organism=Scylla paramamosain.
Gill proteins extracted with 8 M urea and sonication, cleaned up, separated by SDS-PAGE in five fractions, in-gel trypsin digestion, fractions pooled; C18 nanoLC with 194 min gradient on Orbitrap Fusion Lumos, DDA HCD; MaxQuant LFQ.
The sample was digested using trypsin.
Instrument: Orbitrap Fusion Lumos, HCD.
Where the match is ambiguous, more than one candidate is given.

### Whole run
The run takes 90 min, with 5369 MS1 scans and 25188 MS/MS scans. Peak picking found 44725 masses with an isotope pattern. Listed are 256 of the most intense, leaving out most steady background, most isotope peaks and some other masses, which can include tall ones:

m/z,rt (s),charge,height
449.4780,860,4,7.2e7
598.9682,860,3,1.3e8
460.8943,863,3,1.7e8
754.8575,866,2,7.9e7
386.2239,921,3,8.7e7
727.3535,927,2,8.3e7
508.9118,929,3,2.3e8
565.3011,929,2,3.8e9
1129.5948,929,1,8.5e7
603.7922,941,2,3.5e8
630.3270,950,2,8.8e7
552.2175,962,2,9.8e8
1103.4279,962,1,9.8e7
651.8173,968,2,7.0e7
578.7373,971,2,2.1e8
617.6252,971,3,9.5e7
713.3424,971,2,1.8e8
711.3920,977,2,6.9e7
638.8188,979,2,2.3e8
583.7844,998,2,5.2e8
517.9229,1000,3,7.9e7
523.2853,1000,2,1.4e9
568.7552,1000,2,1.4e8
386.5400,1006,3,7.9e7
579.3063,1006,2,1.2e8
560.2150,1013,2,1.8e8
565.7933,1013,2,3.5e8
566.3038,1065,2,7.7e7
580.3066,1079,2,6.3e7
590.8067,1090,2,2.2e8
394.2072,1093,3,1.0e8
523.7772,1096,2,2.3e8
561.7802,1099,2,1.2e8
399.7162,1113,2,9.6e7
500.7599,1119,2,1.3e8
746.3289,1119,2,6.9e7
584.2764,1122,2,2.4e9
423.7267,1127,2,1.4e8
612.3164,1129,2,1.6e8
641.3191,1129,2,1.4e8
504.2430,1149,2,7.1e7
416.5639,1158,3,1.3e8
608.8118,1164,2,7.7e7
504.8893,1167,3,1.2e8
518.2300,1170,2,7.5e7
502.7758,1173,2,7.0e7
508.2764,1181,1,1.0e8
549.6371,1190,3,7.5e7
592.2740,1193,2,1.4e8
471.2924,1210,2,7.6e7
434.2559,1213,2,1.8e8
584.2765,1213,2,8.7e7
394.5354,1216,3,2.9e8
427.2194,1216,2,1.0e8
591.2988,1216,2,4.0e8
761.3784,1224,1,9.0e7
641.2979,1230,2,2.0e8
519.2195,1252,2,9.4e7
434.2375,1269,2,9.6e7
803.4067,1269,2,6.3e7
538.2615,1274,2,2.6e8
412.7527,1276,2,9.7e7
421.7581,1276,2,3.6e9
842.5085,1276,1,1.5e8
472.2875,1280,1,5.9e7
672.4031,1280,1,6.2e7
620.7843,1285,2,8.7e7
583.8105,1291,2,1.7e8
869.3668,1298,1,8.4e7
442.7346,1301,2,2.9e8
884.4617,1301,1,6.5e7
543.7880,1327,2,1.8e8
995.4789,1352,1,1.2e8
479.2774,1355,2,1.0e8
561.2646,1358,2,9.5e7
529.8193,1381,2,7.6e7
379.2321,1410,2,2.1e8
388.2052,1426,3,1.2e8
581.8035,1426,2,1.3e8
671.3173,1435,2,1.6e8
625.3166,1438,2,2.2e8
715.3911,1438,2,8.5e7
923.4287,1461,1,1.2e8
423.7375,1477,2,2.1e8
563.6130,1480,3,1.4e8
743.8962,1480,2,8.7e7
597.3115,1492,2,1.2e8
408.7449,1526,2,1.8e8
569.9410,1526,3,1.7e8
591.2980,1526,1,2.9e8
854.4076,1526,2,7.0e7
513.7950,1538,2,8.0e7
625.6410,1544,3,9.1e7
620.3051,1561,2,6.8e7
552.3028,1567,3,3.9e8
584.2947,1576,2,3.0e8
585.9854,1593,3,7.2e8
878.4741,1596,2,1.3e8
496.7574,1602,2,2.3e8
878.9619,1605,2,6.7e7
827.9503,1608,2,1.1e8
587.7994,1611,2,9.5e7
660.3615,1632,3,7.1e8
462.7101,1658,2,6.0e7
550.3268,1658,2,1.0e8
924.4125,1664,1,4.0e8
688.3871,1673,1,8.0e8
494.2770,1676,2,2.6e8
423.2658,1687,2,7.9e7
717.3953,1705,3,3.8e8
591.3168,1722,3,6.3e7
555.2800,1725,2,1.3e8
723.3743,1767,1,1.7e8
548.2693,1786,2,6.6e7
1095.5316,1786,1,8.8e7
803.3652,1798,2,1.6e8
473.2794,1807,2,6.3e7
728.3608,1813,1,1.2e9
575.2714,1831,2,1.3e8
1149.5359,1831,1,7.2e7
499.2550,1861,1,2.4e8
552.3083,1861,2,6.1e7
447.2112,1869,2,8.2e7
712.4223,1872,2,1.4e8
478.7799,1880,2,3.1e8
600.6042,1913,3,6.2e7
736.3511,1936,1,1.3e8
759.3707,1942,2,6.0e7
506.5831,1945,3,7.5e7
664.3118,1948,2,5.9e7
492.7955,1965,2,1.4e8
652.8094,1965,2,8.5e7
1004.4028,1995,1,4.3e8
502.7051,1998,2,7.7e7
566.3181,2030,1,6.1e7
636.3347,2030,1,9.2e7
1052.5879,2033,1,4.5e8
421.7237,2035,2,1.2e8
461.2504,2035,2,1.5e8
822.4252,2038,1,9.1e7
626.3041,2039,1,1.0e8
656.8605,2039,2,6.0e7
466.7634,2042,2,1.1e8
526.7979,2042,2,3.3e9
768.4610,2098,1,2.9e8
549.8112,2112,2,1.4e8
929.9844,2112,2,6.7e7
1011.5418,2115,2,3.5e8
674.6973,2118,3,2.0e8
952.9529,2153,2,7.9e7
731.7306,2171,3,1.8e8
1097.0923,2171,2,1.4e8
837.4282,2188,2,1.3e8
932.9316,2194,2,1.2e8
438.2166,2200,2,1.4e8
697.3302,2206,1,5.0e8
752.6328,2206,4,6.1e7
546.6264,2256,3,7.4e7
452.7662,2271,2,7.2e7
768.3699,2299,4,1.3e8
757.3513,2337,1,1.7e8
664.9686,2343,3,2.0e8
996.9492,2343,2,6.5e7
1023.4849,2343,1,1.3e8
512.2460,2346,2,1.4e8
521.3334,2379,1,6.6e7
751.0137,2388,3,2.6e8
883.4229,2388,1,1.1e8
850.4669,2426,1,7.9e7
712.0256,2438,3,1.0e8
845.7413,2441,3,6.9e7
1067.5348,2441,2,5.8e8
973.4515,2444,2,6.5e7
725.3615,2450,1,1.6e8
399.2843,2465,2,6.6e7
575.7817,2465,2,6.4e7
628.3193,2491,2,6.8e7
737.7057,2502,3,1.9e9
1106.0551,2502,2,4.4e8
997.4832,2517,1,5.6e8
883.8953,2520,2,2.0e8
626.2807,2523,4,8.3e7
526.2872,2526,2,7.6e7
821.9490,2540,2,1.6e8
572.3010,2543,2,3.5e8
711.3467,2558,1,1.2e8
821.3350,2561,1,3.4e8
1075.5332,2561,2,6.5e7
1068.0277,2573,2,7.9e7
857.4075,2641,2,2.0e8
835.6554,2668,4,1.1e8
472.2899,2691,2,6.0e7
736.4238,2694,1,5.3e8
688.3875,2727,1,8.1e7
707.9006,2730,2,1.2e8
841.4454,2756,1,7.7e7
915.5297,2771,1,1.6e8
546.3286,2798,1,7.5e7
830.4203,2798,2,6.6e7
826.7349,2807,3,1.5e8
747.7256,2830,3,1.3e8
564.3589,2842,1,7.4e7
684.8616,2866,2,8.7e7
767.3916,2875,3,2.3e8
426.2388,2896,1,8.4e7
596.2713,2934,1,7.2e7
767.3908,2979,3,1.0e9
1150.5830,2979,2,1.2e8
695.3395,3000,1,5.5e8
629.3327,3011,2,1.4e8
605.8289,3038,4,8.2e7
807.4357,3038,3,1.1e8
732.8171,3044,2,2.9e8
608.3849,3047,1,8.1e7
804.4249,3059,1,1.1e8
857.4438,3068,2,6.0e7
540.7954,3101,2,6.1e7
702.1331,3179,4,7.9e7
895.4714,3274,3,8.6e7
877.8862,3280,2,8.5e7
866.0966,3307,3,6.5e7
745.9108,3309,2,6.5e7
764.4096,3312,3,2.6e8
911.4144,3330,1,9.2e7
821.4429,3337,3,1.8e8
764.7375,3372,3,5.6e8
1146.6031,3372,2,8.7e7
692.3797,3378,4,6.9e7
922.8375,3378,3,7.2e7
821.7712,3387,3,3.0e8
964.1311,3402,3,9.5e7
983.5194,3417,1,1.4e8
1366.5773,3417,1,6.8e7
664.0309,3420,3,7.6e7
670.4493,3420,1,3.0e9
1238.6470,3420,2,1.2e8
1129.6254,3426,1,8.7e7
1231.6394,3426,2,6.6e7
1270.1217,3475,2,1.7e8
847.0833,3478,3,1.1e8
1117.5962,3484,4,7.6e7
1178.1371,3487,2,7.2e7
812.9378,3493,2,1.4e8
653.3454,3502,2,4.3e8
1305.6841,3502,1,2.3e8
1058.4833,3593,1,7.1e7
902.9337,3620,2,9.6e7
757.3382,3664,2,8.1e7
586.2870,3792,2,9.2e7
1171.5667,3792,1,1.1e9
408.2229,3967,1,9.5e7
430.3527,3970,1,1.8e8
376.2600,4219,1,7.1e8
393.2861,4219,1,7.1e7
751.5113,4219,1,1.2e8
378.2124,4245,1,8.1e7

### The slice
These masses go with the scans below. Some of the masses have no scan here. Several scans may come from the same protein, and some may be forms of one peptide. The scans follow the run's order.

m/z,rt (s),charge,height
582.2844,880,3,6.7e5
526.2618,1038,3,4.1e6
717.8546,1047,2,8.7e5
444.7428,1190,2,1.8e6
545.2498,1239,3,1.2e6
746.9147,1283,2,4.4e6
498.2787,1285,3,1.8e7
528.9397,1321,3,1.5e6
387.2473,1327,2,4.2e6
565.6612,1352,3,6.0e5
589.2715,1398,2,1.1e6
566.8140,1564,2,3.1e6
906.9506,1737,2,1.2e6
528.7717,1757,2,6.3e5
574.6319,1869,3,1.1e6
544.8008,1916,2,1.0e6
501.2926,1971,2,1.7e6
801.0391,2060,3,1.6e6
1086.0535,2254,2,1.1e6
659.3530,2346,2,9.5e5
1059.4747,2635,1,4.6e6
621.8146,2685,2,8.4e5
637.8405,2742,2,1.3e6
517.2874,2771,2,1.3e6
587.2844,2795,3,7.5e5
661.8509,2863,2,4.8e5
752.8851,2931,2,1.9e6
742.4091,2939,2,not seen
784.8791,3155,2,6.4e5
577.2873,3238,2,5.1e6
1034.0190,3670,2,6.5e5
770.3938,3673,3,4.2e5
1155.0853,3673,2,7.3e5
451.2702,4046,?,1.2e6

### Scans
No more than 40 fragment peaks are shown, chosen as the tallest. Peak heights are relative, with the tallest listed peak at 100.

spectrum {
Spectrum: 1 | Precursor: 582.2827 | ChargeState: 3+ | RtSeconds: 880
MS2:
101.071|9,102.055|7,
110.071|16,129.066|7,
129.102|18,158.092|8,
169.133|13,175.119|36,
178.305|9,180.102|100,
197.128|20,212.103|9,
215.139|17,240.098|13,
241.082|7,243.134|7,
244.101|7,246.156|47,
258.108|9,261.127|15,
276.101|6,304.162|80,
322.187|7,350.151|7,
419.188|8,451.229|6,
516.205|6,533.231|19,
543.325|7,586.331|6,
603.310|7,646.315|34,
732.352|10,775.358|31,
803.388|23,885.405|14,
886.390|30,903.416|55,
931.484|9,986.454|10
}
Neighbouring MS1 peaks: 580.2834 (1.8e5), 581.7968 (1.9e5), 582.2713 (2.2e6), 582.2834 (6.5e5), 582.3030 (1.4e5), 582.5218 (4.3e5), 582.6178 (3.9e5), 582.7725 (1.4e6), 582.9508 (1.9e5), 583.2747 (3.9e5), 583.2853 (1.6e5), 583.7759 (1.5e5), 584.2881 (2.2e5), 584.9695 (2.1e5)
Sequence: IEQEANEKAEEIDAR, almost certain
From: Uncharacterized protein (O3P69_015884, A0AAW0T7W8)
Assigned peaks: imm. Q = 101.071; imm. E = 102.055; y1-NH3 = 158.092; y1 = 175.119; a2 = 215.139; b2 = 243.134; y2 = 246.156; y5 = 603.310; y6 = 732.352; y7 = 803.388; y8 = 931.484

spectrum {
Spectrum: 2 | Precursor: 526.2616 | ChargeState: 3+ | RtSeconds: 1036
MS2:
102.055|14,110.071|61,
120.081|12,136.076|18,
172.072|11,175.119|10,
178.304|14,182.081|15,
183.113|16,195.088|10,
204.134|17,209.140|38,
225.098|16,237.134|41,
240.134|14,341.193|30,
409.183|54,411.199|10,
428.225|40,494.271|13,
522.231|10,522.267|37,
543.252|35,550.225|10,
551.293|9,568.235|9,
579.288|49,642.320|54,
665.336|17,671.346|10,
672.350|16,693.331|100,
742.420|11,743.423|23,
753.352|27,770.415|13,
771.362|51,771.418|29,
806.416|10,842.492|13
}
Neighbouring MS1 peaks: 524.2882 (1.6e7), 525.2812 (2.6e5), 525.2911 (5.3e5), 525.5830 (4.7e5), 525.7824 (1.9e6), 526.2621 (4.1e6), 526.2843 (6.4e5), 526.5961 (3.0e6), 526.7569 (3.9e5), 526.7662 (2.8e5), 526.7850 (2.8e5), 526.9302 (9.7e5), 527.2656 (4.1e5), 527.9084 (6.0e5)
Sequence: HVGDLGNIEVDSHGK, almost certain
From: Superoxide dismutase (O3P69_002814, A0AAW0UQL7)
Assigned peaks: imm. E = 102.055; imm. H = 110.071; internal-GN = 172.072; internal-HG = 195.088; y2 = 204.134; a2 = 209.140; internal-SH = 225.098; b2 = 237.134; y3 = 341.193; b4 = 409.183; y4-NH3 = 411.199; y4 = 428.225; a5 = 494.271; b5 = 522.267; y5 = 543.252; a6 = 551.293; b6 = 579.288; y6 = 642.320; a7 = 665.336; b7 = 693.331; y7-H2O = 753.352; y7 = 771.362; b8 = 806.416

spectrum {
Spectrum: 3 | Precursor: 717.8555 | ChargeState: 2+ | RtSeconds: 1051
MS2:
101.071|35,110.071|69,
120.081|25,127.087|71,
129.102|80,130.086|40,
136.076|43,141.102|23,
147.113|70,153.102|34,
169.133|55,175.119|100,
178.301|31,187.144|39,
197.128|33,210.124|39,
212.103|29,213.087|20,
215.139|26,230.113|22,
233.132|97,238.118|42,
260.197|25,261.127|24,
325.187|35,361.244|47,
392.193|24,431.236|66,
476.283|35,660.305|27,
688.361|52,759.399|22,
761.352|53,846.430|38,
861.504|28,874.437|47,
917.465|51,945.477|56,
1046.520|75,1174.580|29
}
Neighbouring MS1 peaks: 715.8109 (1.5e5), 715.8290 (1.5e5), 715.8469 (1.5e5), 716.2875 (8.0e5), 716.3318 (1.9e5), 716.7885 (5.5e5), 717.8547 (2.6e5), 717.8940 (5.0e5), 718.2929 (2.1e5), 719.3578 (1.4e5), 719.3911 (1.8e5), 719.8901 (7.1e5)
Sequence: M[Oxidation]LQTALTNDQQR, almost certain
From: Ras-related protein Rab-21 (O3P69_004005, A0AAW0UIL6)
Assigned peaks: imm. Q = 101.071; y1 = 175.119; b2-CH4SO = 197.128; a2 = 233.132; b2 = 261.127; b3-CH4SO = 325.187; y3 = 431.236; y5 = 660.305; y6 = 761.352; y7 = 874.437; y8 = 945.477; y9 = 1046.520; y10 = 1174.580

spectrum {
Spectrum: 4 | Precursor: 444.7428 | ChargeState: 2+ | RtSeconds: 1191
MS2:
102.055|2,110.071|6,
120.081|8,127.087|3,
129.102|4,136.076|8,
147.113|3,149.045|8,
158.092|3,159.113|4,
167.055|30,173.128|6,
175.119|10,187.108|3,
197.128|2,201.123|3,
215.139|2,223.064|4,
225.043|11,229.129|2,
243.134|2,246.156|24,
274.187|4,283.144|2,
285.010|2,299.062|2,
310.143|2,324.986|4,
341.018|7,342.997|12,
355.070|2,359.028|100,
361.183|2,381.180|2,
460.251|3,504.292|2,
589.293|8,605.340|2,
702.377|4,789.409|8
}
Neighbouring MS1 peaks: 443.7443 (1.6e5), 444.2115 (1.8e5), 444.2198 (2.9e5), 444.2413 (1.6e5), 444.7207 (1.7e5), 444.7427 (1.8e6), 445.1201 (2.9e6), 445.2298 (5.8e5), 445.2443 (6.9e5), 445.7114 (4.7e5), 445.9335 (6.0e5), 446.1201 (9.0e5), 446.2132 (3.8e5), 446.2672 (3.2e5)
Sequence: VSIEVDAR, almost certain
From: Transaldolase (O3P69_008773, A0AAW0SMW0)
Assigned peaks: imm. E = 102.055; y1-NH3 = 158.092; a2 = 159.113; y1 = 175.119; b2 = 187.108; y2-NH3 = 229.129; y2 = 246.156; y3 = 361.183; y4 = 460.251; y5 = 589.293; y6 = 702.377; y7 = 789.409

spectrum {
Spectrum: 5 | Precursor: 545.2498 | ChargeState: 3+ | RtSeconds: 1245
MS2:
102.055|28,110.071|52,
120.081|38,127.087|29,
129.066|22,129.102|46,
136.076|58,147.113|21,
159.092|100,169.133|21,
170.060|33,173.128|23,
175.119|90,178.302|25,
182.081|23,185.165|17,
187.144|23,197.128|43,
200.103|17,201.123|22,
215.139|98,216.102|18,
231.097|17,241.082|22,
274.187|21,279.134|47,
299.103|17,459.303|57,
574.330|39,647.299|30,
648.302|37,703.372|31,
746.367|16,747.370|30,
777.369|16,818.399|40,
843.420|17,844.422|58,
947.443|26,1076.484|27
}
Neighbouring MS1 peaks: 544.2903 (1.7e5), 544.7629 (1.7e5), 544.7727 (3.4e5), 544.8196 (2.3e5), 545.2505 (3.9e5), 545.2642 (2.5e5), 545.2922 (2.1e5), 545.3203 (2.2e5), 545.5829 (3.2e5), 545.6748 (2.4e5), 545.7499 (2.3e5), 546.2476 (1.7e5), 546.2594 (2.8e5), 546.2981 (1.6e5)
Sequence: EIWEEEDEDGKVR, almost certain
From: 4-hydroxyphenylpyruvate dioxygenase (O3P69_012295, A0AAW0TD98)
Assigned peaks: a1 = 102.055; imm. W = 159.092; y1 = 175.119; a2 = 215.139; y2 = 274.187; y4 = 459.303; y5 = 574.330; y6 = 703.372; y7 = 818.399; y8 = 947.443; y9 = 1076.484

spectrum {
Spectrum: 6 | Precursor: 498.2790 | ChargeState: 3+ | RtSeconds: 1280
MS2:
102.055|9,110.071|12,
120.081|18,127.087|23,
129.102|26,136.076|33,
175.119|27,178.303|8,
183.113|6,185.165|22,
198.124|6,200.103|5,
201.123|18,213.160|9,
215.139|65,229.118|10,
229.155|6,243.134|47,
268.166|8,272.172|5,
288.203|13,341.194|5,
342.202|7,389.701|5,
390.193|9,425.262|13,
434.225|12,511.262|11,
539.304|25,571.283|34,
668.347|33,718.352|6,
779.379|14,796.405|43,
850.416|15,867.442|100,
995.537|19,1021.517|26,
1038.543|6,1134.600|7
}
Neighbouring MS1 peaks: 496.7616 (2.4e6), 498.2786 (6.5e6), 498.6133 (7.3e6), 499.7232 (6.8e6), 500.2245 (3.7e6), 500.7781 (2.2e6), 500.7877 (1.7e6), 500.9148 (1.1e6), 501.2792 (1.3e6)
Sequence: LEVLK[Carbamyl]AQENHIR, highly likely
From: Uncharacterized protein (O3P69_015884, A0AAW0T7W8)
Assigned peaks: imm. E = 102.055; imm. H = 110.071; y1 = 175.119; internal-VL-CO = 185.165; internal-AQ = 200.103; internal-EV-CO = 201.123; internal-VL = 213.160; a2 = 215.139; internal-EV = 229.118; b2 = 243.134; y2 = 288.203; b3 = 342.202; y6-H2O²⁺ = 389.701; y6-NH3²⁺ = 390.193; y3 = 425.262; y7²⁺ = 434.225; y8-NH3²⁺ = 511.262; y4 = 539.304; y5 = 668.347; y6-NH3 = 779.379; y6 = 796.405; y7-NH3 = 850.416; y7 = 867.442; y8-NH3 = 1021.517; y8 = 1038.543; y9-NH3 = 1134.600

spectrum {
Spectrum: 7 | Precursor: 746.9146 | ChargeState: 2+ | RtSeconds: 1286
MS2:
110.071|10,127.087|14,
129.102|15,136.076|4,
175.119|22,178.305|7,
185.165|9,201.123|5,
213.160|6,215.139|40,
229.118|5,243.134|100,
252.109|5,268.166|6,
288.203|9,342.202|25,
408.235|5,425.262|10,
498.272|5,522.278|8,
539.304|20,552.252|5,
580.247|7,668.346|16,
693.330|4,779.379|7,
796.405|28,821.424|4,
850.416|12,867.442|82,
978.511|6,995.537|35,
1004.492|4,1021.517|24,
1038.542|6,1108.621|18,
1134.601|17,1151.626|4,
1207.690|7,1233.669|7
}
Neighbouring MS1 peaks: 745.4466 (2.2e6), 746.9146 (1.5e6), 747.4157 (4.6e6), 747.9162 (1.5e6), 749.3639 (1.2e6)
The same neutral mass as scan 6, in a different charge state and at about the same time. Recurring here: scan 6's y1, y2, y3, y4, y5, y6, y7 and y8.
Sequence: LEVLK[Carbamyl]AQENHIR, more likely than not; else [Carbamyl]-LEVLKAQENHIR, less likely
From: Uncharacterized protein (O3P69_015884, A0AAW0T7W8), if the peptide is right
Assigned peaks for the leading candidate: imm. H = 110.071; y1 = 175.119; internal-VL-CO = 185.165; internal-EV-CO = 201.123; internal-VL = 213.160; a2 = 215.139; internal-EV = 229.118; b2 = 243.134; internal-NH = 252.109; y2 = 288.203; b3 = 342.202; y3-NH3 = 408.235; y3 = 425.262; y4-NH3 = 522.278; y4 = 539.304; y5 = 668.346; y6-NH3 = 779.379; y6 = 796.405; y7-NH3 = 850.416; y7 = 867.442; y8-NH3 = 1021.517; y8 = 1038.542; y9-NH3 = 1134.601; y9 = 1151.626; y10-NH3 = 1233.669

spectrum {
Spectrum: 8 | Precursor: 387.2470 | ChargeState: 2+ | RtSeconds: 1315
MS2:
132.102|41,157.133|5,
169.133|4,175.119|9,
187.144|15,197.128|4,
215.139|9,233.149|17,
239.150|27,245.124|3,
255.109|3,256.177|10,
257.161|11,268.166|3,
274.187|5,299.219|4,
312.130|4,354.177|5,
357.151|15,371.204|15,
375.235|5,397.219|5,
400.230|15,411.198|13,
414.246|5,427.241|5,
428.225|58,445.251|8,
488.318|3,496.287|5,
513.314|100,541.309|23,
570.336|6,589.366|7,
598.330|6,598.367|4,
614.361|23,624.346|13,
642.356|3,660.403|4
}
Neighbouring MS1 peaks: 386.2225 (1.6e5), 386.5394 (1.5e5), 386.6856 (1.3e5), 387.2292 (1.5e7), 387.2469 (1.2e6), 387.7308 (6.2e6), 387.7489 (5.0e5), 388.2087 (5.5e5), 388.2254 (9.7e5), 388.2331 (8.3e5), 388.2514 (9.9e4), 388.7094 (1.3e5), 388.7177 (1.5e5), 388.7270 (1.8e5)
Sequence: LATLISR, highly likely
From: Endoplasmic reticulum transmembrane protein (O3P69_002627, A0AAW0ULD1)
Assigned peaks: a2 = 157.133; y1 = 175.119; y2-NH3 = 245.124; b3-H2O = 268.166; y3 = 375.235; y4 = 488.318; y5 = 589.366; y6 = 660.403

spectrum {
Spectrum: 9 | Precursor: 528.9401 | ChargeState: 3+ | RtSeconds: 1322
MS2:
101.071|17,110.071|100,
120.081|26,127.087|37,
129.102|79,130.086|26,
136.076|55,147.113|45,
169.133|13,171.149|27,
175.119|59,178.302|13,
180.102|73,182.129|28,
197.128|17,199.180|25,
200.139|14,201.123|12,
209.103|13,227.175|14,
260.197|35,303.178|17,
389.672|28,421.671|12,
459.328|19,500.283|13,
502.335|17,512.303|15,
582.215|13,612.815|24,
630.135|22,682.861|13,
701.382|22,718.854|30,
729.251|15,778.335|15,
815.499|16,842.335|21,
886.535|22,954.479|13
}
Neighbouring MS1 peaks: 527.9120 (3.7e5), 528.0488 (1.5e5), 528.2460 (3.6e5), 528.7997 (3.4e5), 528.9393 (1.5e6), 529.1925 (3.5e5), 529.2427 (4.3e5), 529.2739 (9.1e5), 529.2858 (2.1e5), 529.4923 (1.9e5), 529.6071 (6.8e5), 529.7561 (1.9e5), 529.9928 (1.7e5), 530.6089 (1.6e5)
Sequence: [Carbamyl]-LM[Oxidation]EEHADLQAKLK, less likely
From: Endoplasmic reticulum transmembrane protein (O3P69_002627, A0AAW0ULD1), if the peptide is right
Assigned peaks: imm. Q = 101.071; imm. H = 110.071; a1 = 129.102; y1-NH3 = 130.086; y1 = 147.113; y2 = 260.197; y4 = 459.328; y9²⁺ = 512.303; y7 = 815.499; y8 = 886.535

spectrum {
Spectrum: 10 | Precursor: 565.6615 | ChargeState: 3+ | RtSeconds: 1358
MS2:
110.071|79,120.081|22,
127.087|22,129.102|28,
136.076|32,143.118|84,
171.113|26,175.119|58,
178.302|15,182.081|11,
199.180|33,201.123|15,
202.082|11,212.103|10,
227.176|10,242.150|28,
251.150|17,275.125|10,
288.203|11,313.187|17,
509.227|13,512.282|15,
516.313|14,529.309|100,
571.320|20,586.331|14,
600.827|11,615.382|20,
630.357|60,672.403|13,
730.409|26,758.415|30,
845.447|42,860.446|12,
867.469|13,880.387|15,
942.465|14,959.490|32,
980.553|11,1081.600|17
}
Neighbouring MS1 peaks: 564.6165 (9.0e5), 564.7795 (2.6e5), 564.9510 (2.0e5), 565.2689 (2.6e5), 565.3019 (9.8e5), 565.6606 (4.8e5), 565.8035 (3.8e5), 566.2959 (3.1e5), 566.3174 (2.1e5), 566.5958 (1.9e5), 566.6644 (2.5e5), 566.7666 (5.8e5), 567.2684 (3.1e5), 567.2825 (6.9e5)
Sequence: LILHHTLHDVIVER, almost certain
From: aldehyde dehydrogenase (NAD(+)) (O3P69_015102, A0AAW0T4V3)
Assigned peaks: imm. H = 110.071; y1 = 175.119; a2 = 199.180; b2 = 227.176; y4 = 516.313; y10-H2O²⁺ = 600.827; y5 = 615.382; y6 = 730.409; y7 = 867.469; y8 = 980.553; y9 = 1081.600

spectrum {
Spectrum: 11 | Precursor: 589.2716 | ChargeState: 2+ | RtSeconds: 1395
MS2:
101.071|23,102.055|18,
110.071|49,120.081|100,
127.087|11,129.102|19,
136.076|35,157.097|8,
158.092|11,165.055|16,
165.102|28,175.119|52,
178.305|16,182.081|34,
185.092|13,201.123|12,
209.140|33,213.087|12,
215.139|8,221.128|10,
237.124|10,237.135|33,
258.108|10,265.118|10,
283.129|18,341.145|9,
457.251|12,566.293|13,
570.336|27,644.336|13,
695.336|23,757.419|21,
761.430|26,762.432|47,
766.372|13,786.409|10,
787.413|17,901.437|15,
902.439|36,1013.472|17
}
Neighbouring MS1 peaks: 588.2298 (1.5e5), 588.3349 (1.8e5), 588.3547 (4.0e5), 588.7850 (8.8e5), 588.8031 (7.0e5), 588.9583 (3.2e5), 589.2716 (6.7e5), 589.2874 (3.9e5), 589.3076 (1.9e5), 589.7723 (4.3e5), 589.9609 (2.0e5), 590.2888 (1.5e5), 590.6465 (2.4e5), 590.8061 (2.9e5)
Sequence: HVSLEEAETY, almost certain
From: Ras-related protein Rab-21 (O3P69_004005, A0AAW0UIL6)
Assigned peaks: imm. E = 102.055; imm. H = 110.071; imm. Y = 136.076; y1 = 182.081; a2 = 209.140; b2 = 237.135; y2-H2O = 265.118; y2 = 283.129; b5 = 566.293; b6 = 695.336; b7 = 766.372

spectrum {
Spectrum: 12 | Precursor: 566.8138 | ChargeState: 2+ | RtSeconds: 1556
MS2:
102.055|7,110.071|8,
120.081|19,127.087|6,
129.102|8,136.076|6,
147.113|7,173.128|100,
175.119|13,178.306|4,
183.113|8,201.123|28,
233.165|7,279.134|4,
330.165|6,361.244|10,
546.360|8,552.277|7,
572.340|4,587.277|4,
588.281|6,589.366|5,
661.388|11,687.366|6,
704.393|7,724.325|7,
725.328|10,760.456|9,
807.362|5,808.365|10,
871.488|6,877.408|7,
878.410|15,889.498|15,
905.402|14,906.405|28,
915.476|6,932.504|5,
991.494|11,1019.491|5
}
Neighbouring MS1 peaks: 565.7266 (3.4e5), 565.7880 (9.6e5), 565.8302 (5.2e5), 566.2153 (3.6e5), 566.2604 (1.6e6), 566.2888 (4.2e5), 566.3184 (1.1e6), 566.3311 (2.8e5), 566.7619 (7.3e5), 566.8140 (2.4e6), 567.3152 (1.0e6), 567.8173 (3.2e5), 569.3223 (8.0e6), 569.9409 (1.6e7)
Sequence: SIEVDGK[Carbamyl]TIK, highly likely
From: RAB11a member RAS oncogene family (D2DSG6)
Assigned peaks: imm. E = 102.055; y1-H2O = 129.102; y1 = 147.113; a2 = 173.128; b2-H2O = 183.113; b2 = 201.123; b3 = 330.165; y3 = 361.244; y5-NH3 = 572.340; y5 = 589.366; y6-NH3 = 687.366; y6 = 704.393; y8-NH3 = 915.476; y8 = 932.504

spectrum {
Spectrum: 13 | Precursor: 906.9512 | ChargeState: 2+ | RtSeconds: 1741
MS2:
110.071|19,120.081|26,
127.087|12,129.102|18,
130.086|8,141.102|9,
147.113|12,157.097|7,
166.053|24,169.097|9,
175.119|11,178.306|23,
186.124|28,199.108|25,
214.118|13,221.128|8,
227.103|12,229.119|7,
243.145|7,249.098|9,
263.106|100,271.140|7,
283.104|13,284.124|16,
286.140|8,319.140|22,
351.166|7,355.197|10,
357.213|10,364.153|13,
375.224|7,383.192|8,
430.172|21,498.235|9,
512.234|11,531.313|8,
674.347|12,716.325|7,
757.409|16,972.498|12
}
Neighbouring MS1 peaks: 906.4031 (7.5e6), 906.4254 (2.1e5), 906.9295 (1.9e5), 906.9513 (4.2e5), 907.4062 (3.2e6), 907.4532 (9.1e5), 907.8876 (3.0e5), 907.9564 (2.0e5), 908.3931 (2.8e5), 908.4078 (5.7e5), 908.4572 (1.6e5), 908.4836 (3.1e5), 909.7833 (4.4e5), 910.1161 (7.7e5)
Sequence: NVGGGVEEVGASPEGVEVK, highly likely
From: Alpha-2-macroglobulin (O3P69_017494, A0AAW0TWQ8)
Assigned peaks: y1-H2O = 129.102; y1-NH3 = 130.086; y1 = 147.113; a2 = 186.124; b2 = 214.118; a3 = 243.145; b3 = 271.140; internal-PEG = 284.124; internal-GVE = 286.140; y3-H2O = 357.213; y3 = 375.224; internal-PEGV = 383.192; internal-PEGVE = 512.234; y5 = 531.313; y7 = 757.409; y10 = 972.498

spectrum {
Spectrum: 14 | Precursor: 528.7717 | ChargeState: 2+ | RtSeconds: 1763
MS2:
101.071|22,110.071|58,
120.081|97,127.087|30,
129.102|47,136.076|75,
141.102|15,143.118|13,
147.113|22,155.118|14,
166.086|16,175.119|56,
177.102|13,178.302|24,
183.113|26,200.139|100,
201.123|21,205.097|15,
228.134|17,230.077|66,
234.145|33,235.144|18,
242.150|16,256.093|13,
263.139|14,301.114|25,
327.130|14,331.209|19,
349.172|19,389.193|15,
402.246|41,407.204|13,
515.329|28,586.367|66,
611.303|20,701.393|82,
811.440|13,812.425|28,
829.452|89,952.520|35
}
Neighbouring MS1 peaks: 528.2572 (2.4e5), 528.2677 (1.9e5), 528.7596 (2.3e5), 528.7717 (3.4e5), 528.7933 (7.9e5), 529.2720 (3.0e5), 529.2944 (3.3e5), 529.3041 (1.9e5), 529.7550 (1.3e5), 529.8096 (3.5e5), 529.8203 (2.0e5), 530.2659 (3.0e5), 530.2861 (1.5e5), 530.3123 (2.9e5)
Sequence: FGLQYVDSK, more likely than not
From: Moesin/ezrin/radixin homolog 1 (O3P69_005045, A0AAW0U9Q2), if the peptide is right
Assigned peaks: imm. Q = 101.071; imm. F = 120.081; y1-H2O = 129.102; imm. Y = 136.076; y1 = 147.113; a2 = 177.102; b2 = 205.097; y2 = 234.145; y3 = 349.172; y5 = 611.303

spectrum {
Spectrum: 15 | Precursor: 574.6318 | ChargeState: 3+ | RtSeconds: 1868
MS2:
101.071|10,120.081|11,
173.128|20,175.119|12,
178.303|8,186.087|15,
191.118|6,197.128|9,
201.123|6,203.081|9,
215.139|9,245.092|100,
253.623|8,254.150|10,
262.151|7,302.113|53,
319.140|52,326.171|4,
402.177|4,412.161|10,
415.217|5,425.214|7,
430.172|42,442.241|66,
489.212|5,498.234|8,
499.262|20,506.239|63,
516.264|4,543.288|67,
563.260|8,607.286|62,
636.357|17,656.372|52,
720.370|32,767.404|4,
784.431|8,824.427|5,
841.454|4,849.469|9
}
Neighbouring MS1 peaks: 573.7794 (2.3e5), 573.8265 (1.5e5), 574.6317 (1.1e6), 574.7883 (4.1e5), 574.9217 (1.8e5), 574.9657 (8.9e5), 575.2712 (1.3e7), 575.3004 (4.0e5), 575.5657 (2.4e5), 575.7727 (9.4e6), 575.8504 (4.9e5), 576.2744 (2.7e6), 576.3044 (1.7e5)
Sequence: TVELDDSLGGVPVQHR, highly likely
From: Gelsolin-like domain-containing protein (O3P69_013724, A0AAW0SQM4)
Assigned peaks: imm. Q = 101.071; a2 = 173.128; y1 = 175.119; b2 = 201.123; y5 = 636.357; y8 = 849.469

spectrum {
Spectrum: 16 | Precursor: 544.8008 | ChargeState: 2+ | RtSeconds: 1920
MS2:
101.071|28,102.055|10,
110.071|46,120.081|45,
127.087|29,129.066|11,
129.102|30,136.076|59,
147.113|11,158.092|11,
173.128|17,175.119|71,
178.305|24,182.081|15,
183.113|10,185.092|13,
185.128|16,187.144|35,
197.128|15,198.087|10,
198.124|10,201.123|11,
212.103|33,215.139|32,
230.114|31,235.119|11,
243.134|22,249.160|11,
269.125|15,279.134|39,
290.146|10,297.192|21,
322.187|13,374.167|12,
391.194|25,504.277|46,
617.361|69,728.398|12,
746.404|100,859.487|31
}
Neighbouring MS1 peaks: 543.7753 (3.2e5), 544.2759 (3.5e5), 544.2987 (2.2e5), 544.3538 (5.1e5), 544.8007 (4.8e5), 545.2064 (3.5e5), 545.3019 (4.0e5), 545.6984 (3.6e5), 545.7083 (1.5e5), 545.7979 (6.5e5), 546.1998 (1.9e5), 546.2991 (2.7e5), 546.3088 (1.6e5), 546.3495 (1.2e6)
Sequence: GATLEIITDR, almost certain
From: Eukaryotic peptide chain release factor subunit 1 (O3P69_017239, A0AAW0TVK9)
Assigned peaks: a2 = 101.071; imm. E = 102.055; b2 = 129.066; y1-NH3 = 158.092; y1 = 175.119; internal-TL-CO = 187.144; internal-TL-H2O = 197.128; b3-H2O = 212.103; internal-TL = 215.139; b3 = 230.114; internal-LE = 243.134; y2 = 290.146; y3-NH3 = 374.167; y3 = 391.194; y4 = 504.277; y5 = 617.361; y6-H2O = 728.398; y6 = 746.404; y7 = 859.487

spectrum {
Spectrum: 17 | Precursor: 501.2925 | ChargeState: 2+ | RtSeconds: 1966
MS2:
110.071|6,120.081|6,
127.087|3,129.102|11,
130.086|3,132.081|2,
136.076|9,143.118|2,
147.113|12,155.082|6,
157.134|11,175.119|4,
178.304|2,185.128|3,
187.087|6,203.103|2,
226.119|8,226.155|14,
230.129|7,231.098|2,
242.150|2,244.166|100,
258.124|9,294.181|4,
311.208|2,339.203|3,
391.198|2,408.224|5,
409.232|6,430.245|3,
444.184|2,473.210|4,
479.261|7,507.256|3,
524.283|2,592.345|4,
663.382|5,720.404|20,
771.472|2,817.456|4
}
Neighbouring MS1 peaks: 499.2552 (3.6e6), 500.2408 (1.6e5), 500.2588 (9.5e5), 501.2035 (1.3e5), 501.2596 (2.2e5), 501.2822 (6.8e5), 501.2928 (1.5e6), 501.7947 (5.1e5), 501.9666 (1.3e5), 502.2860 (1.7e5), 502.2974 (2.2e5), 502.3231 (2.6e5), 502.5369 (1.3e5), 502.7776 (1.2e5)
Sequence: AIPGALANFK, almost certain
From: Uncharacterized protein (O3P69_015884, A0AAW0T7W8)
Assigned peaks: imm. F = 120.081; y1-H2O = 129.102; y1-NH3 = 130.086; y1 = 147.113; a2 = 157.134; b2 = 185.128; internal-PGA = 226.119; internal-GAL = 242.150; y2 = 294.181; a4 = 311.208; b4 = 339.203; y3-NH3 = 391.198; y3 = 408.224; y8²⁺ = 409.232; y4 = 479.261; internal-PGALAN = 524.283; y5 = 592.345; y6 = 663.382; y7 = 720.404; y8 = 817.456

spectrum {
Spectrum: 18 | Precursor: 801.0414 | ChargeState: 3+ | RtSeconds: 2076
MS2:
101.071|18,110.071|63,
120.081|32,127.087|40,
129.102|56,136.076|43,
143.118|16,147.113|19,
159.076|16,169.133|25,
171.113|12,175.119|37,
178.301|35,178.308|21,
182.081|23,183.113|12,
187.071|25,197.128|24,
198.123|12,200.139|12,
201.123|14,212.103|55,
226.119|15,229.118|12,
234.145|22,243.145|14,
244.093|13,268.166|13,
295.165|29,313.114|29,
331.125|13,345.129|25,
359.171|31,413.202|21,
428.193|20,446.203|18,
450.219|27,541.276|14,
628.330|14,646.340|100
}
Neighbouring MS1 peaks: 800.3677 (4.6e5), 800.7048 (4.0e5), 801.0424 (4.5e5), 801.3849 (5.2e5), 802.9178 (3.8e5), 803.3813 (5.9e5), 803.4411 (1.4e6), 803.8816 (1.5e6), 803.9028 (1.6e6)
Sequence: unassigned

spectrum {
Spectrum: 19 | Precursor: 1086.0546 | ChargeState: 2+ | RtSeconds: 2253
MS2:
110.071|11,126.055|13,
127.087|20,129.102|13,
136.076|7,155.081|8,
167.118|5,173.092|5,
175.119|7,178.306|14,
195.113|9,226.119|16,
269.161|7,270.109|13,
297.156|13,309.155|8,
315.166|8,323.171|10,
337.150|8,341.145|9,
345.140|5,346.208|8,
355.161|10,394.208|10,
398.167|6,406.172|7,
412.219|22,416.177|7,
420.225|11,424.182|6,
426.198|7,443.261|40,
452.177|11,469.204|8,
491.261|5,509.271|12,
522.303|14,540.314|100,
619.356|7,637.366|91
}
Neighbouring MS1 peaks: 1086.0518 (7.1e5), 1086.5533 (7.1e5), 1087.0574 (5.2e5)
Sequence: EAK[Carbamyl]DATGADASVIYVPPPGAAK, less likely; else [Carbamyl]-EAKDATGADASVIYVPPPGAAK, less likely
From: CoA-binding domain-containing protein (O3P69_001919, A0AAW0V0A2), if the peptide is right
Assigned peaks for the leading candidate: internal-PG-CO = 127.087; y1-H2O = 129.102; imm. Y = 136.076; internal-PG = 155.081; internal-PP-CO = 167.118; a2 = 173.092; internal-PP = 195.113; internal-PGA = 226.119; internal-PGAA = 297.156; internal-PPGA = 323.171; internal-DATG = 345.140; y4 = 346.208; b3-NH3 = 355.161; internal-PPGAA = 394.208; internal-PPPGA = 420.225; y5 = 443.261; b4-H2O = 469.204; internal-PPPGAA = 491.261; y6 = 540.314; y7 = 637.366

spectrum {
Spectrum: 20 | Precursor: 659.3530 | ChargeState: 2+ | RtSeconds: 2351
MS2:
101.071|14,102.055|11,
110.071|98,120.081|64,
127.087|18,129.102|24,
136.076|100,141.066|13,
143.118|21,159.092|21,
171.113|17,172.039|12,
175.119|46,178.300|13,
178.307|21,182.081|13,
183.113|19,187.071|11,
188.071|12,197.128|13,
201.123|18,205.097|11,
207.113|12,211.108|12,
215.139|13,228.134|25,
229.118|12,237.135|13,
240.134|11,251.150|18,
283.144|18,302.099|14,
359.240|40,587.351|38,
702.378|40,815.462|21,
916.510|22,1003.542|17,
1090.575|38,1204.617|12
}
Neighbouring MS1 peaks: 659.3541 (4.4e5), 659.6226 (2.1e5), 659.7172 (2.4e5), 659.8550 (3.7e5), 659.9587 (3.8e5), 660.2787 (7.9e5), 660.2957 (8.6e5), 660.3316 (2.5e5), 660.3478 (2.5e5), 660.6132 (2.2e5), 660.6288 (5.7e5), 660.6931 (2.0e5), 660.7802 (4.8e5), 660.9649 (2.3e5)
Sequence: INSSTIDLDALR, almost certain
From: Ubiquinone biosynthesis protein COQ4 homolog, mitochondrial (O3P69_017473, A0AAW0TVR3)
Assigned peaks: y1 = 175.119; b2-NH3 = 211.108; b2 = 228.134; y3 = 359.240; y5 = 587.351; y6 = 702.378; y7 = 815.462; y8 = 916.510; y9 = 1003.542; y10 = 1090.575; y11 = 1204.617

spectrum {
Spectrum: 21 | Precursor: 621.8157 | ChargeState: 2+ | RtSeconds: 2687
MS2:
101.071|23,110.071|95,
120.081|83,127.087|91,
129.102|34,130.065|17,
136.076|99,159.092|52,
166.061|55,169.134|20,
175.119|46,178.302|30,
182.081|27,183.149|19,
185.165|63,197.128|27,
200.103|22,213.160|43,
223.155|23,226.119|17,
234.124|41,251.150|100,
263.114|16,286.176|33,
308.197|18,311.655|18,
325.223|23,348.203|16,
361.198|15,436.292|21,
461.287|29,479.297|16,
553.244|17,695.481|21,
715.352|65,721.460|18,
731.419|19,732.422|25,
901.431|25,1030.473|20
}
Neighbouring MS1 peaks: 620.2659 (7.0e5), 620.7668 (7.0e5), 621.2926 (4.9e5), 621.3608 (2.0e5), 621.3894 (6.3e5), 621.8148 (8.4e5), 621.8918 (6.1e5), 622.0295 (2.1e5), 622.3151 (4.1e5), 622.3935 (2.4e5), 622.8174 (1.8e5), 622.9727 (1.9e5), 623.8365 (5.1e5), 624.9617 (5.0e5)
Sequence: VLEWPQEWR, almost certain
From: Thymidine phosphorylase (O3P69_011185, A0AAW0ST83)
Assigned peaks: imm. Q = 101.071; imm. W = 159.092; y1 = 175.119; a2 = 185.165; b2 = 213.160; y2 = 361.198; y5 = 715.352; y6 = 901.431; y7 = 1030.473

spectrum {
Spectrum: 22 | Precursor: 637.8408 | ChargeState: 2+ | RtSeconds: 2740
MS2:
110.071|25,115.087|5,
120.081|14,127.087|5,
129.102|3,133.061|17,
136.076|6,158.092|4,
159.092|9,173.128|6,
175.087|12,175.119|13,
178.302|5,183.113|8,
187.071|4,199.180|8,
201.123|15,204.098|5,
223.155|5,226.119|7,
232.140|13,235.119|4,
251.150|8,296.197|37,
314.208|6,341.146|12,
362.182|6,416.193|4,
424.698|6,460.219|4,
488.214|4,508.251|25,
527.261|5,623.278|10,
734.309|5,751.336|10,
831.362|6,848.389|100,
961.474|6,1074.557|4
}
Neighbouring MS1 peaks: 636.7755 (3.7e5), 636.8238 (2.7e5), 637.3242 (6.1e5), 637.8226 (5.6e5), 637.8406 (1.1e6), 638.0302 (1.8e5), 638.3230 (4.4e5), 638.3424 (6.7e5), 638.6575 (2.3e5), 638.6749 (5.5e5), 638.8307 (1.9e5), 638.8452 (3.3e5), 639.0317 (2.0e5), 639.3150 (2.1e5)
Sequence: LSLIPQDFEGR, almost certain
From: Vacuolar protein sorting-associated protein 28 homolog (O3P69_019341, A0AAW0SWB7)
Assigned peaks: imm. F = 120.081; y1-NH3 = 158.092; a2 = 173.128; y1 = 175.119; b2-H2O = 183.113; internal-EG = 187.071; b2 = 201.123; internal-PQ = 226.119; y2 = 232.140; b3-H2O = 296.197; b3 = 314.208; internal-PQD = 341.146; y7²⁺ = 424.698; internal-PQDF = 488.214; y4 = 508.251; y5 = 623.278; y6-NH3 = 734.309; y6 = 751.336; y7-NH3 = 831.362; y7 = 848.389; y8 = 961.474; y9 = 1074.557

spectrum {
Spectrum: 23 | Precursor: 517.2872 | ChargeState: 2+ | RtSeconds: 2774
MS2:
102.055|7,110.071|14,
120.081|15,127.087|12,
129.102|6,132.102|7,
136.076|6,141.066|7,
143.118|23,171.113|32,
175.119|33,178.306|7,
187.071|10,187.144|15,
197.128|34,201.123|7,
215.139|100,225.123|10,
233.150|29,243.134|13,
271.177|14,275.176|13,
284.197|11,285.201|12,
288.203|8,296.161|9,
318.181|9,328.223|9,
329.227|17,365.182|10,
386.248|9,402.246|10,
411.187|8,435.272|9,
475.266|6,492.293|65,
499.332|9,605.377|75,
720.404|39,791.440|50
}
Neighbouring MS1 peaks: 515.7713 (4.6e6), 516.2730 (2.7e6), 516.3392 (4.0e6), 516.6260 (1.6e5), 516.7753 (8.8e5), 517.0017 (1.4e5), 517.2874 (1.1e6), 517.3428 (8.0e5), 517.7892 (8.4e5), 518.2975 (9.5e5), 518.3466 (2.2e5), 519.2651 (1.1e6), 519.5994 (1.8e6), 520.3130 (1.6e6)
Sequence: ELADLGFIR, almost certain
From: LIM zinc-binding domain-containing protein (O3P69_000245, A0AAW0UV98)
Assigned peaks: a1 = 102.055; imm. F = 120.081; internal-LG-CO = 143.118; internal-LG = 171.113; y1 = 175.119; internal-AD = 187.071; a2 = 215.139; b2-H2O = 225.123; b2 = 243.134; y2-NH3 = 271.177; y2 = 288.203; b3-H2O = 296.161; internal-LGF = 318.181; b4-H2O = 411.187; y3 = 435.272; y4-NH3 = 475.266; y4 = 492.293; y5 = 605.377; y6 = 720.404; y7 = 791.440

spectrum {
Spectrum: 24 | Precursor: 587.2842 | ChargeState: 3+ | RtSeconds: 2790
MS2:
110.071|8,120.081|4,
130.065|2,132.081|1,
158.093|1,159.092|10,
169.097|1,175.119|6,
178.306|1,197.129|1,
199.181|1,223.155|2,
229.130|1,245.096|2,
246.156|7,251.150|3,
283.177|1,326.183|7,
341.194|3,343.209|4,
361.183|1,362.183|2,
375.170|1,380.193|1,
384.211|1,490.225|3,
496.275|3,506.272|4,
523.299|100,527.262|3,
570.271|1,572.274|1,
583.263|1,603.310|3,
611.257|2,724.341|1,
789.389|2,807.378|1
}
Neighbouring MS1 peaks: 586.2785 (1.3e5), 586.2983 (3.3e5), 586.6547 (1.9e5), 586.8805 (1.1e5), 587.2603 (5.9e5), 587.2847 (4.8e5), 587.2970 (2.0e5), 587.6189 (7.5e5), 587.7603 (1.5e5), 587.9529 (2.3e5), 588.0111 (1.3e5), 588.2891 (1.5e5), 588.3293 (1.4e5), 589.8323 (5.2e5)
Sequence: ETFNHLTQWLEDAR, highly likely
From: Ras-related protein Rab-2 (O3P69_001958, A0AAW0V0H0)
Assigned peaks: imm. H = 110.071; imm. F = 120.081; y1-NH3 = 158.093; imm. W = 159.092; y1 = 175.119; y2-NH3 = 229.130; y2 = 246.156; y3 = 361.183; y4 = 490.225; b9-H2O²⁺ = 570.271; y5 = 603.310; b5-H2O = 611.257; b6-H2O = 724.341; y6 = 789.389

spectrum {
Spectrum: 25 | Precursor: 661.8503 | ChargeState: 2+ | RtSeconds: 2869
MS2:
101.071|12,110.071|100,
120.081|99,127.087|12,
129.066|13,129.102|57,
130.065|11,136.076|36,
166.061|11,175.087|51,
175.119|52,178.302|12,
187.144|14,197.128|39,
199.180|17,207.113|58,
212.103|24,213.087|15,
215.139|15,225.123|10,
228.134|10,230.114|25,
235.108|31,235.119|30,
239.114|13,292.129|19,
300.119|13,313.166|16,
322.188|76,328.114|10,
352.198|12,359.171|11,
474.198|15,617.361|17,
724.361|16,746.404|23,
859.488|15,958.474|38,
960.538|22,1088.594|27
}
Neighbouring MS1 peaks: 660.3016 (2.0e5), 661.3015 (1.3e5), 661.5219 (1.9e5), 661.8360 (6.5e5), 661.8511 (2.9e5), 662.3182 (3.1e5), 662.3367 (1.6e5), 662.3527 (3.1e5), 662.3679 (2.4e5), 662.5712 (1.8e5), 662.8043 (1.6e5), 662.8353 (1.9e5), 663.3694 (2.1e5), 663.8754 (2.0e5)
Relative to scan 16, the neutral mass is about 234.10 Da heavier. The peaks in common include that scan's y1, y5, y6 and y7.
Sequence: SFGATLEIITDR, almost certain
From: Eukaryotic peptide chain release factor subunit 1 (O3P69_017239, A0AAW0TVK9)
Assigned peaks: imm. F = 120.081; y1 = 175.119; a2 = 207.113; internal-GAT-H2O = 212.103; internal-GAT = 230.114; b2 = 235.108; b3 = 292.129; y5 = 617.361; y6 = 746.404; y7 = 859.488; y8 = 960.538; y10 = 1088.594

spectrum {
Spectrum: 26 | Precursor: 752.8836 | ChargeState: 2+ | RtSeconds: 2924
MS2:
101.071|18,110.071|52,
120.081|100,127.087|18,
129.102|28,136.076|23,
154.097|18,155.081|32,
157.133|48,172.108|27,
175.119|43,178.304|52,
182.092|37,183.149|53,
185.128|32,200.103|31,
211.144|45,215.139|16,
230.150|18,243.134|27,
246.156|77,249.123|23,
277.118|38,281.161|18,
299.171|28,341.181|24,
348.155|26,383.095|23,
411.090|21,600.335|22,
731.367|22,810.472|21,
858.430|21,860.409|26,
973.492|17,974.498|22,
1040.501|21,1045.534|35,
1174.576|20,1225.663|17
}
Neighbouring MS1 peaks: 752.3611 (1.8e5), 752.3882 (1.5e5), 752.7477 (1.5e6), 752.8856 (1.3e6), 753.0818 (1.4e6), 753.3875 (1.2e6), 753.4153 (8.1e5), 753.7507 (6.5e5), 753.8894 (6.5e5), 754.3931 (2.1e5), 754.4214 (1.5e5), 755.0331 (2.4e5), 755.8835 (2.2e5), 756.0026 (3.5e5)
Sequence: ALFEAIELEQDAR, almost certain
From: 4-hydroxyphenylpyruvate dioxygenase (O3P69_012295, A0AAW0TD98)
Assigned peaks: imm. Q = 101.071; imm. F = 120.081; a2 = 157.133; y1 = 175.119; b2 = 185.128; y2 = 246.156; internal-FEA = 348.155; y6 = 731.367; y7 = 860.409; y8 = 973.492

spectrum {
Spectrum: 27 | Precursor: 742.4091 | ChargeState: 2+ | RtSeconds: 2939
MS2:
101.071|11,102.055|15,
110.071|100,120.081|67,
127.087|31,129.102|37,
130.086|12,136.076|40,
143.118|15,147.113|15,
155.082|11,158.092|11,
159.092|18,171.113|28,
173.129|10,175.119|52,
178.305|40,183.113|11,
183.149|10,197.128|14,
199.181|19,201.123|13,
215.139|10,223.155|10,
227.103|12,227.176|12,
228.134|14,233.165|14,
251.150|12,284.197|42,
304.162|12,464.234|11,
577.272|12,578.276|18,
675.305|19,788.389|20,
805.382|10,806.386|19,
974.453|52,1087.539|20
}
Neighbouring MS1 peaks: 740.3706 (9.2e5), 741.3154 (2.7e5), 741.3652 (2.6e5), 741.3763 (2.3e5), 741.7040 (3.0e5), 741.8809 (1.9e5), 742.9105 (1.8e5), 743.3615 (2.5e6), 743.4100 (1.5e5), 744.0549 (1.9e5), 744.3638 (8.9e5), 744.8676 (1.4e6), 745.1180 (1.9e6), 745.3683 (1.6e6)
Sequence: GIILIGEIGGGAEER, almost certain
From: CoA-binding domain-containing protein (O3P69_001919, A0AAW0V0A2)
Assigned peaks: imm. E = 102.055; a2 = 143.118; y1-NH3 = 158.092; b2 = 171.113; y1 = 175.119; internal-IGG = 228.134; b3 = 284.197; y2 = 304.162; y7 = 675.305; y8 = 788.389; y10 = 974.453; y11 = 1087.539

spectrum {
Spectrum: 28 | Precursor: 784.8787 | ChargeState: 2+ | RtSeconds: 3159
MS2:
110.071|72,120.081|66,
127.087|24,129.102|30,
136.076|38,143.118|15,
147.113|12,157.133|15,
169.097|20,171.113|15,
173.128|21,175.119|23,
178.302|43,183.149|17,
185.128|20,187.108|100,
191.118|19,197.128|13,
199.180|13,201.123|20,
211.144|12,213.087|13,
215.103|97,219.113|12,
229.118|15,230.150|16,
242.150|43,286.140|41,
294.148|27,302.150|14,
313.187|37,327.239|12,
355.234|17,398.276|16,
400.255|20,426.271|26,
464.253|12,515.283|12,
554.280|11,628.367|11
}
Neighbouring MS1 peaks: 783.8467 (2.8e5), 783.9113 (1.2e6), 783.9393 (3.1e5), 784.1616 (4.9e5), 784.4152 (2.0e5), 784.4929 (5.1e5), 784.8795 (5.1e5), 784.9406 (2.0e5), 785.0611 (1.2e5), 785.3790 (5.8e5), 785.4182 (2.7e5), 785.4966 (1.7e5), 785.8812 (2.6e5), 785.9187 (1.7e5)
Sequence: DVAFTVEDLDGIM[Oxidation]K, highly likely
From: 4-hydroxyphenylpyruvate dioxygenase (O3P69_012295, A0AAW0TD98)
Assigned peaks: imm. F = 120.081; y1-H2O = 129.102; y1 = 147.113; a2 = 187.108; b2 = 215.103; y2-CH4SO = 230.150; b3 = 286.140; y2 = 294.148; y4-CH4SO = 400.255; y4 = 464.253; y5-CH4SO = 515.283; y6-CH4SO = 628.367

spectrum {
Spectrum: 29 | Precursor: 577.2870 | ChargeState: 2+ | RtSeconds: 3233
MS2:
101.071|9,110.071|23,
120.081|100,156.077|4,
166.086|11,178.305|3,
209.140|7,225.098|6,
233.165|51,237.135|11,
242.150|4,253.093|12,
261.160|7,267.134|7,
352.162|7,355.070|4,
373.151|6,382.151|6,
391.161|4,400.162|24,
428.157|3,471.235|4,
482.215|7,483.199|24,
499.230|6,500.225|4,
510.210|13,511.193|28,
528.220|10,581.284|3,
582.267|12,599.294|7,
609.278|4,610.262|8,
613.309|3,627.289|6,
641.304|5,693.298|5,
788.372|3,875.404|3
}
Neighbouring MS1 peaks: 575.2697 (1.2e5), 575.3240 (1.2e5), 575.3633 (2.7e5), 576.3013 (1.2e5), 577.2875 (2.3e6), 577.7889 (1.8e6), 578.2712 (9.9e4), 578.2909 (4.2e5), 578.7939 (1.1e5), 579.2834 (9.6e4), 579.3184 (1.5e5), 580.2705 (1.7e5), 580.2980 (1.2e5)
Sequence: FLQFDHVTF, about even
From: 4-hydroxyphenylpyruvate dioxygenase (O3P69_012295, A0AAW0TD98), if the peptide is right
Assigned peaks: imm. Q = 101.071; imm. H = 110.071; imm. F = 120.081; y1 = 166.086; internal-HV-CO = 209.140; internal-DH-CO = 225.098; a2 = 233.165; internal-HV = 237.135; internal-LQ = 242.150; internal-DH = 253.093; b2 = 261.160; y2 = 267.134; internal-DHV = 352.162; internal-QFD = 391.161; internal-FDH = 400.162; internal-FDHV = 499.230; internal-QFDH = 528.220; b6 = 788.372; y7-H2O = 875.404

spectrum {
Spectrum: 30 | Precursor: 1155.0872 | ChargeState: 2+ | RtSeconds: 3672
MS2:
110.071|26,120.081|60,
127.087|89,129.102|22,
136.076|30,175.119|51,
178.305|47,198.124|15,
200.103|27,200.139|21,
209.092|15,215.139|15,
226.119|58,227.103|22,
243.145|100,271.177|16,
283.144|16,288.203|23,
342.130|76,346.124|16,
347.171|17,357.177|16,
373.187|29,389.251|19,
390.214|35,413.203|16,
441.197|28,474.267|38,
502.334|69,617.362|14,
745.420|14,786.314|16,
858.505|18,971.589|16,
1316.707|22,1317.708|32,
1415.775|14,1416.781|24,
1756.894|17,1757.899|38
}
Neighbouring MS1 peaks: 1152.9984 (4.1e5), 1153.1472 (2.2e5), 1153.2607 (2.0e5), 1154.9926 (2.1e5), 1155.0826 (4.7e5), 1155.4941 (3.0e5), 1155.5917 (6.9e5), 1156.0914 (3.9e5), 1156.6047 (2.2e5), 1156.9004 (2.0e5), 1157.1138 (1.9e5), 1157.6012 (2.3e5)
Sequence: AK[Carbamyl]FYPEDVSEEIIQDITLR, more likely than not; else [Carbamyl]-AKFYPEDVSEEIIQDITLR, less likely
From: Moesin/ezrin/radixin homolog 1 (O3P69_005045, A0AAW0U9Q2)
Assigned peaks for the leading candidate: imm. F = 120.081; imm. Y = 136.076; y1 = 175.119; internal-PE-H2O = 209.092; internal-IT = 215.139; b2-NH3 = 226.119; internal-PE = 227.103; b2 = 243.145; y2-NH3 = 271.177; y2 = 288.203; internal-PED = 342.130; internal-SEE = 346.124; internal-IQD = 357.177; b3-NH3 = 373.187; y3 = 389.251; b3 = 390.214; internal-PEDV = 441.197; y4 = 502.334; y5 = 617.362; y6 = 745.420; y7 = 858.505; y8 = 971.589; y11 = 1316.707; y11 iso1 = 1317.708; y12 = 1415.775; y12 iso1 = 1416.781; y15 = 1756.894

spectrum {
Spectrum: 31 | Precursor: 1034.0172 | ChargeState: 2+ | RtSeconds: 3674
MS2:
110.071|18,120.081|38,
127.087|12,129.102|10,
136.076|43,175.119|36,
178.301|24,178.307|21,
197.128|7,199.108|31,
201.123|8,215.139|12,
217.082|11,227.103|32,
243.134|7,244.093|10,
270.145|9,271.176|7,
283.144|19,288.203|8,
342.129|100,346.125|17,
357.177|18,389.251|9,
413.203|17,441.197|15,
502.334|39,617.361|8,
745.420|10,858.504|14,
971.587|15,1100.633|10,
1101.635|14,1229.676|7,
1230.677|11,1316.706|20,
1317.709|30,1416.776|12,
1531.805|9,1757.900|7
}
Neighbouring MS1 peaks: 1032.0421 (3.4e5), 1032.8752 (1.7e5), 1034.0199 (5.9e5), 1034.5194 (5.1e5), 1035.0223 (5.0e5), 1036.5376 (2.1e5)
Sequence: FYPEDVSEEIIQDITLR, almost certain
From: Moesin/ezrin/radixin homolog 1 (O3P69_005045, A0AAW0U9Q2)
Assigned peaks: imm. F = 120.081; imm. Y = 136.076; y1 = 175.119; y2-NH3 = 271.176; a2 = 283.144; y2 = 288.203; internal-PED = 342.129; internal-SEE = 346.125; internal-IQD = 357.177; y3 = 389.251; internal-PEDV = 441.197; y4 = 502.334; y5 = 617.361; y6 = 745.420; y7 = 858.504; y8 = 971.587; y9 = 1100.633; y10 = 1229.676; y10 iso1 = 1230.677; y11 = 1316.706; y11 iso1 = 1317.709

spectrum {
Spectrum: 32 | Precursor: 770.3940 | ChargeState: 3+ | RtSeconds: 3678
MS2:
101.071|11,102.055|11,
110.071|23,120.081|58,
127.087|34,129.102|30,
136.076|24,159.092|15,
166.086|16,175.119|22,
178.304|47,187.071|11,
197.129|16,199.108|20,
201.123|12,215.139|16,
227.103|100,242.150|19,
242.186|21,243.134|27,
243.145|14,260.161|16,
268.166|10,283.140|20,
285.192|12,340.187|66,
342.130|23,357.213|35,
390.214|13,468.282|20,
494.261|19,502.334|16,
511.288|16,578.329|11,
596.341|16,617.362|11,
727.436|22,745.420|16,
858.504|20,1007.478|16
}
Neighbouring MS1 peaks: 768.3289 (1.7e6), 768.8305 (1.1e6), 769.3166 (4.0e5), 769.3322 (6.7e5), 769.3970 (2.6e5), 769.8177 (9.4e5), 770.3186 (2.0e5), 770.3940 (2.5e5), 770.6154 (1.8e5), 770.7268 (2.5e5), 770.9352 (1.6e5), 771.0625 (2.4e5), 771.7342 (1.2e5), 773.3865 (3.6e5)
Sequence: AK[Carbamyl]FYPEDVSEEIIQDITLR, less likely
From: Moesin/ezrin/radixin homolog 1 (O3P69_005045, A0AAW0U9Q2), if the peptide is right
Assigned peaks: imm. Q = 101.071; imm. E = 102.055; imm. F = 120.081; imm. Y = 136.076; y1 = 175.119; b2 = 243.145; internal-PED = 342.130; b3 = 390.214; y4 = 502.334; y5 = 617.362; y6 = 745.420; y7 = 858.504

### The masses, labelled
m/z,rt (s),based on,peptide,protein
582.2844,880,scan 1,IEQEANEKAEEIDAR,Uncharacterized protein (A0AAW0T7W8)
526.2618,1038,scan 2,HVGDLGNIEVDSHGK,Superoxide dismutase (A0AAW0UQL7)
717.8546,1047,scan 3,M[Oxidation]LQTALTNDQQR,Ras-related protein Rab-21 (A0AAW0UIL6)
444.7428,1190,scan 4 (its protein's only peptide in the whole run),VSIEVDAR,Transaldolase (A0AAW0SMW0) (rests on one peptide)
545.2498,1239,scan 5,EIWEEEDEDGKVR,4-hydroxyphenylpyruvate dioxygenase (A0AAW0TD98)
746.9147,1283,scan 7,LEVLK[Carbamyl]AQENHIR (uncertain),"Uncharacterized protein (A0AAW0T7W8), if the peptide is right"
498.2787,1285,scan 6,LEVLK[Carbamyl]AQENHIR,Uncharacterized protein (A0AAW0T7W8)
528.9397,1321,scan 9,[Carbamyl]-LM[Oxidation]EEHADLQAKLK (only a guess),"Endoplasmic reticulum transmembrane protein (A0AAW0ULD1), if the peptide is right"
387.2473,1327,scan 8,LATLISR,Endoplasmic reticulum transmembrane protein (A0AAW0ULD1)
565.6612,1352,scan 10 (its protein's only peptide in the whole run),LILHHTLHDVIVER,aldehyde dehydrogenase (NAD(+)) (A0AAW0T4V3) (rests on one peptide)
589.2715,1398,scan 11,HVSLEEAETY,Ras-related protein Rab-21 (A0AAW0UIL6)
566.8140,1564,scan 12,SIEVDGK[Carbamyl]TIK,RAB11a member RAS oncogene family (D2DSG6)
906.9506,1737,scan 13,NVGGGVEEVGASPEGVEVK,Alpha-2-macroglobulin (A0AAW0TWQ8)
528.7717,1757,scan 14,FGLQYVDSK (uncertain),"Moesin/ezrin/radixin homolog 1 (A0AAW0U9Q2), if the peptide is right"
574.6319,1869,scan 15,TVELDDSLGGVPVQHR,Gelsolin-like domain-containing protein (A0AAW0SQM4)
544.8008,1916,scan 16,GATLEIITDR,Eukaryotic peptide chain release factor subunit 1 (A0AAW0TVK9)
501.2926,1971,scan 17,AIPGALANFK,Uncharacterized protein (A0AAW0T7W8)
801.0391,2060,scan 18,unknown,-
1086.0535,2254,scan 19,EAK[Carbamyl]DATGADASVIYVPPPGAAK (only a guess),"CoA-binding domain-containing protein (A0AAW0V0A2), if the peptide is right"
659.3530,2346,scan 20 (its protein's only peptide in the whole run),INSSTIDLDALR,"Ubiquinone biosynthesis protein COQ4 homolog, mitochondrial (A0AAW0TVR3) (rests on one peptide)"
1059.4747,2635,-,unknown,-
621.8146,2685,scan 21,VLEWPQEWR,Thymidine phosphorylase (A0AAW0ST83)
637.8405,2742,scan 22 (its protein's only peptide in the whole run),LSLIPQDFEGR,Vacuolar protein sorting-associated protein 28 homolog (A0AAW0SWB7) (rests on one peptide)
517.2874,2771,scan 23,ELADLGFIR,LIM zinc-binding domain-containing protein (A0AAW0UV98)
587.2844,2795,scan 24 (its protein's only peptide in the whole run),ETFNHLTQWLEDAR,Ras-related protein Rab-2 (A0AAW0V0H0) (rests on one peptide)
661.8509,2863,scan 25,SFGATLEIITDR,Eukaryotic peptide chain release factor subunit 1 (A0AAW0TVK9)
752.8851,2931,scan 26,ALFEAIELEQDAR,4-hydroxyphenylpyruvate dioxygenase (A0AAW0TD98)
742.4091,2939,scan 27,GIILIGEIGGGAEER,CoA-binding domain-containing protein (A0AAW0V0A2)
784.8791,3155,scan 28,DVAFTVEDLDGIM[Oxidation]K,4-hydroxyphenylpyruvate dioxygenase (A0AAW0TD98)
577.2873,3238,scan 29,FLQFDHVTF (uncertain),"4-hydroxyphenylpyruvate dioxygenase (A0AAW0TD98), if the peptide is right"
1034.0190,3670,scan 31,FYPEDVSEEIIQDITLR,Moesin/ezrin/radixin homolog 1 (A0AAW0U9Q2)
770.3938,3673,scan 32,AK[Carbamyl]FYPEDVSEEIIQDITLR (only a guess),"Moesin/ezrin/radixin homolog 1 (A0AAW0U9Q2), if the peptide is right"
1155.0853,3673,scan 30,AK[Carbamyl]FYPEDVSEEIIQDITLR (site uncertain),Moesin/ezrin/radixin homolog 1 (A0AAW0U9Q2)
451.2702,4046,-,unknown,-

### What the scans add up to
- Scans 1, 6 and 17: 3 peptides of Uncharacterized protein (O3P69_015884, A0AAW0T7W8). These scans cover residues 19-33, 81-92 and 147-156 of its 227 residues. Scan 7 may belong here too.
- Scans 3 and 11: 2 peptides of Ras-related protein Rab-21 (O3P69_004005, A0AAW0UIL6). These scans cover residues 135-144 and 174-185 of its 219 residues.
- Scans 5, 26 and 28: 3 peptides of 4-hydroxyphenylpyruvate dioxygenase (O3P69_012295, A0AAW0TD98). These scans cover residues 95-108, 120-132 and 367-379 of its 382 residues. Scan 29 may belong here too.
- Scans 16 and 25: 2 peptides of Eukaryotic peptide chain release factor subunit 1 (O3P69_017239, A0AAW0TVK9). These scans cover residues 389-400 of its 443 residues.
- Scans 30 and 31: 2 peptides of Moesin/ezrin/radixin homolog 1 (O3P69_005045, A0AAW0U9Q2). These scans cover residues 195-213 of its 684 residues. Scans 14 and 32 may belong here too.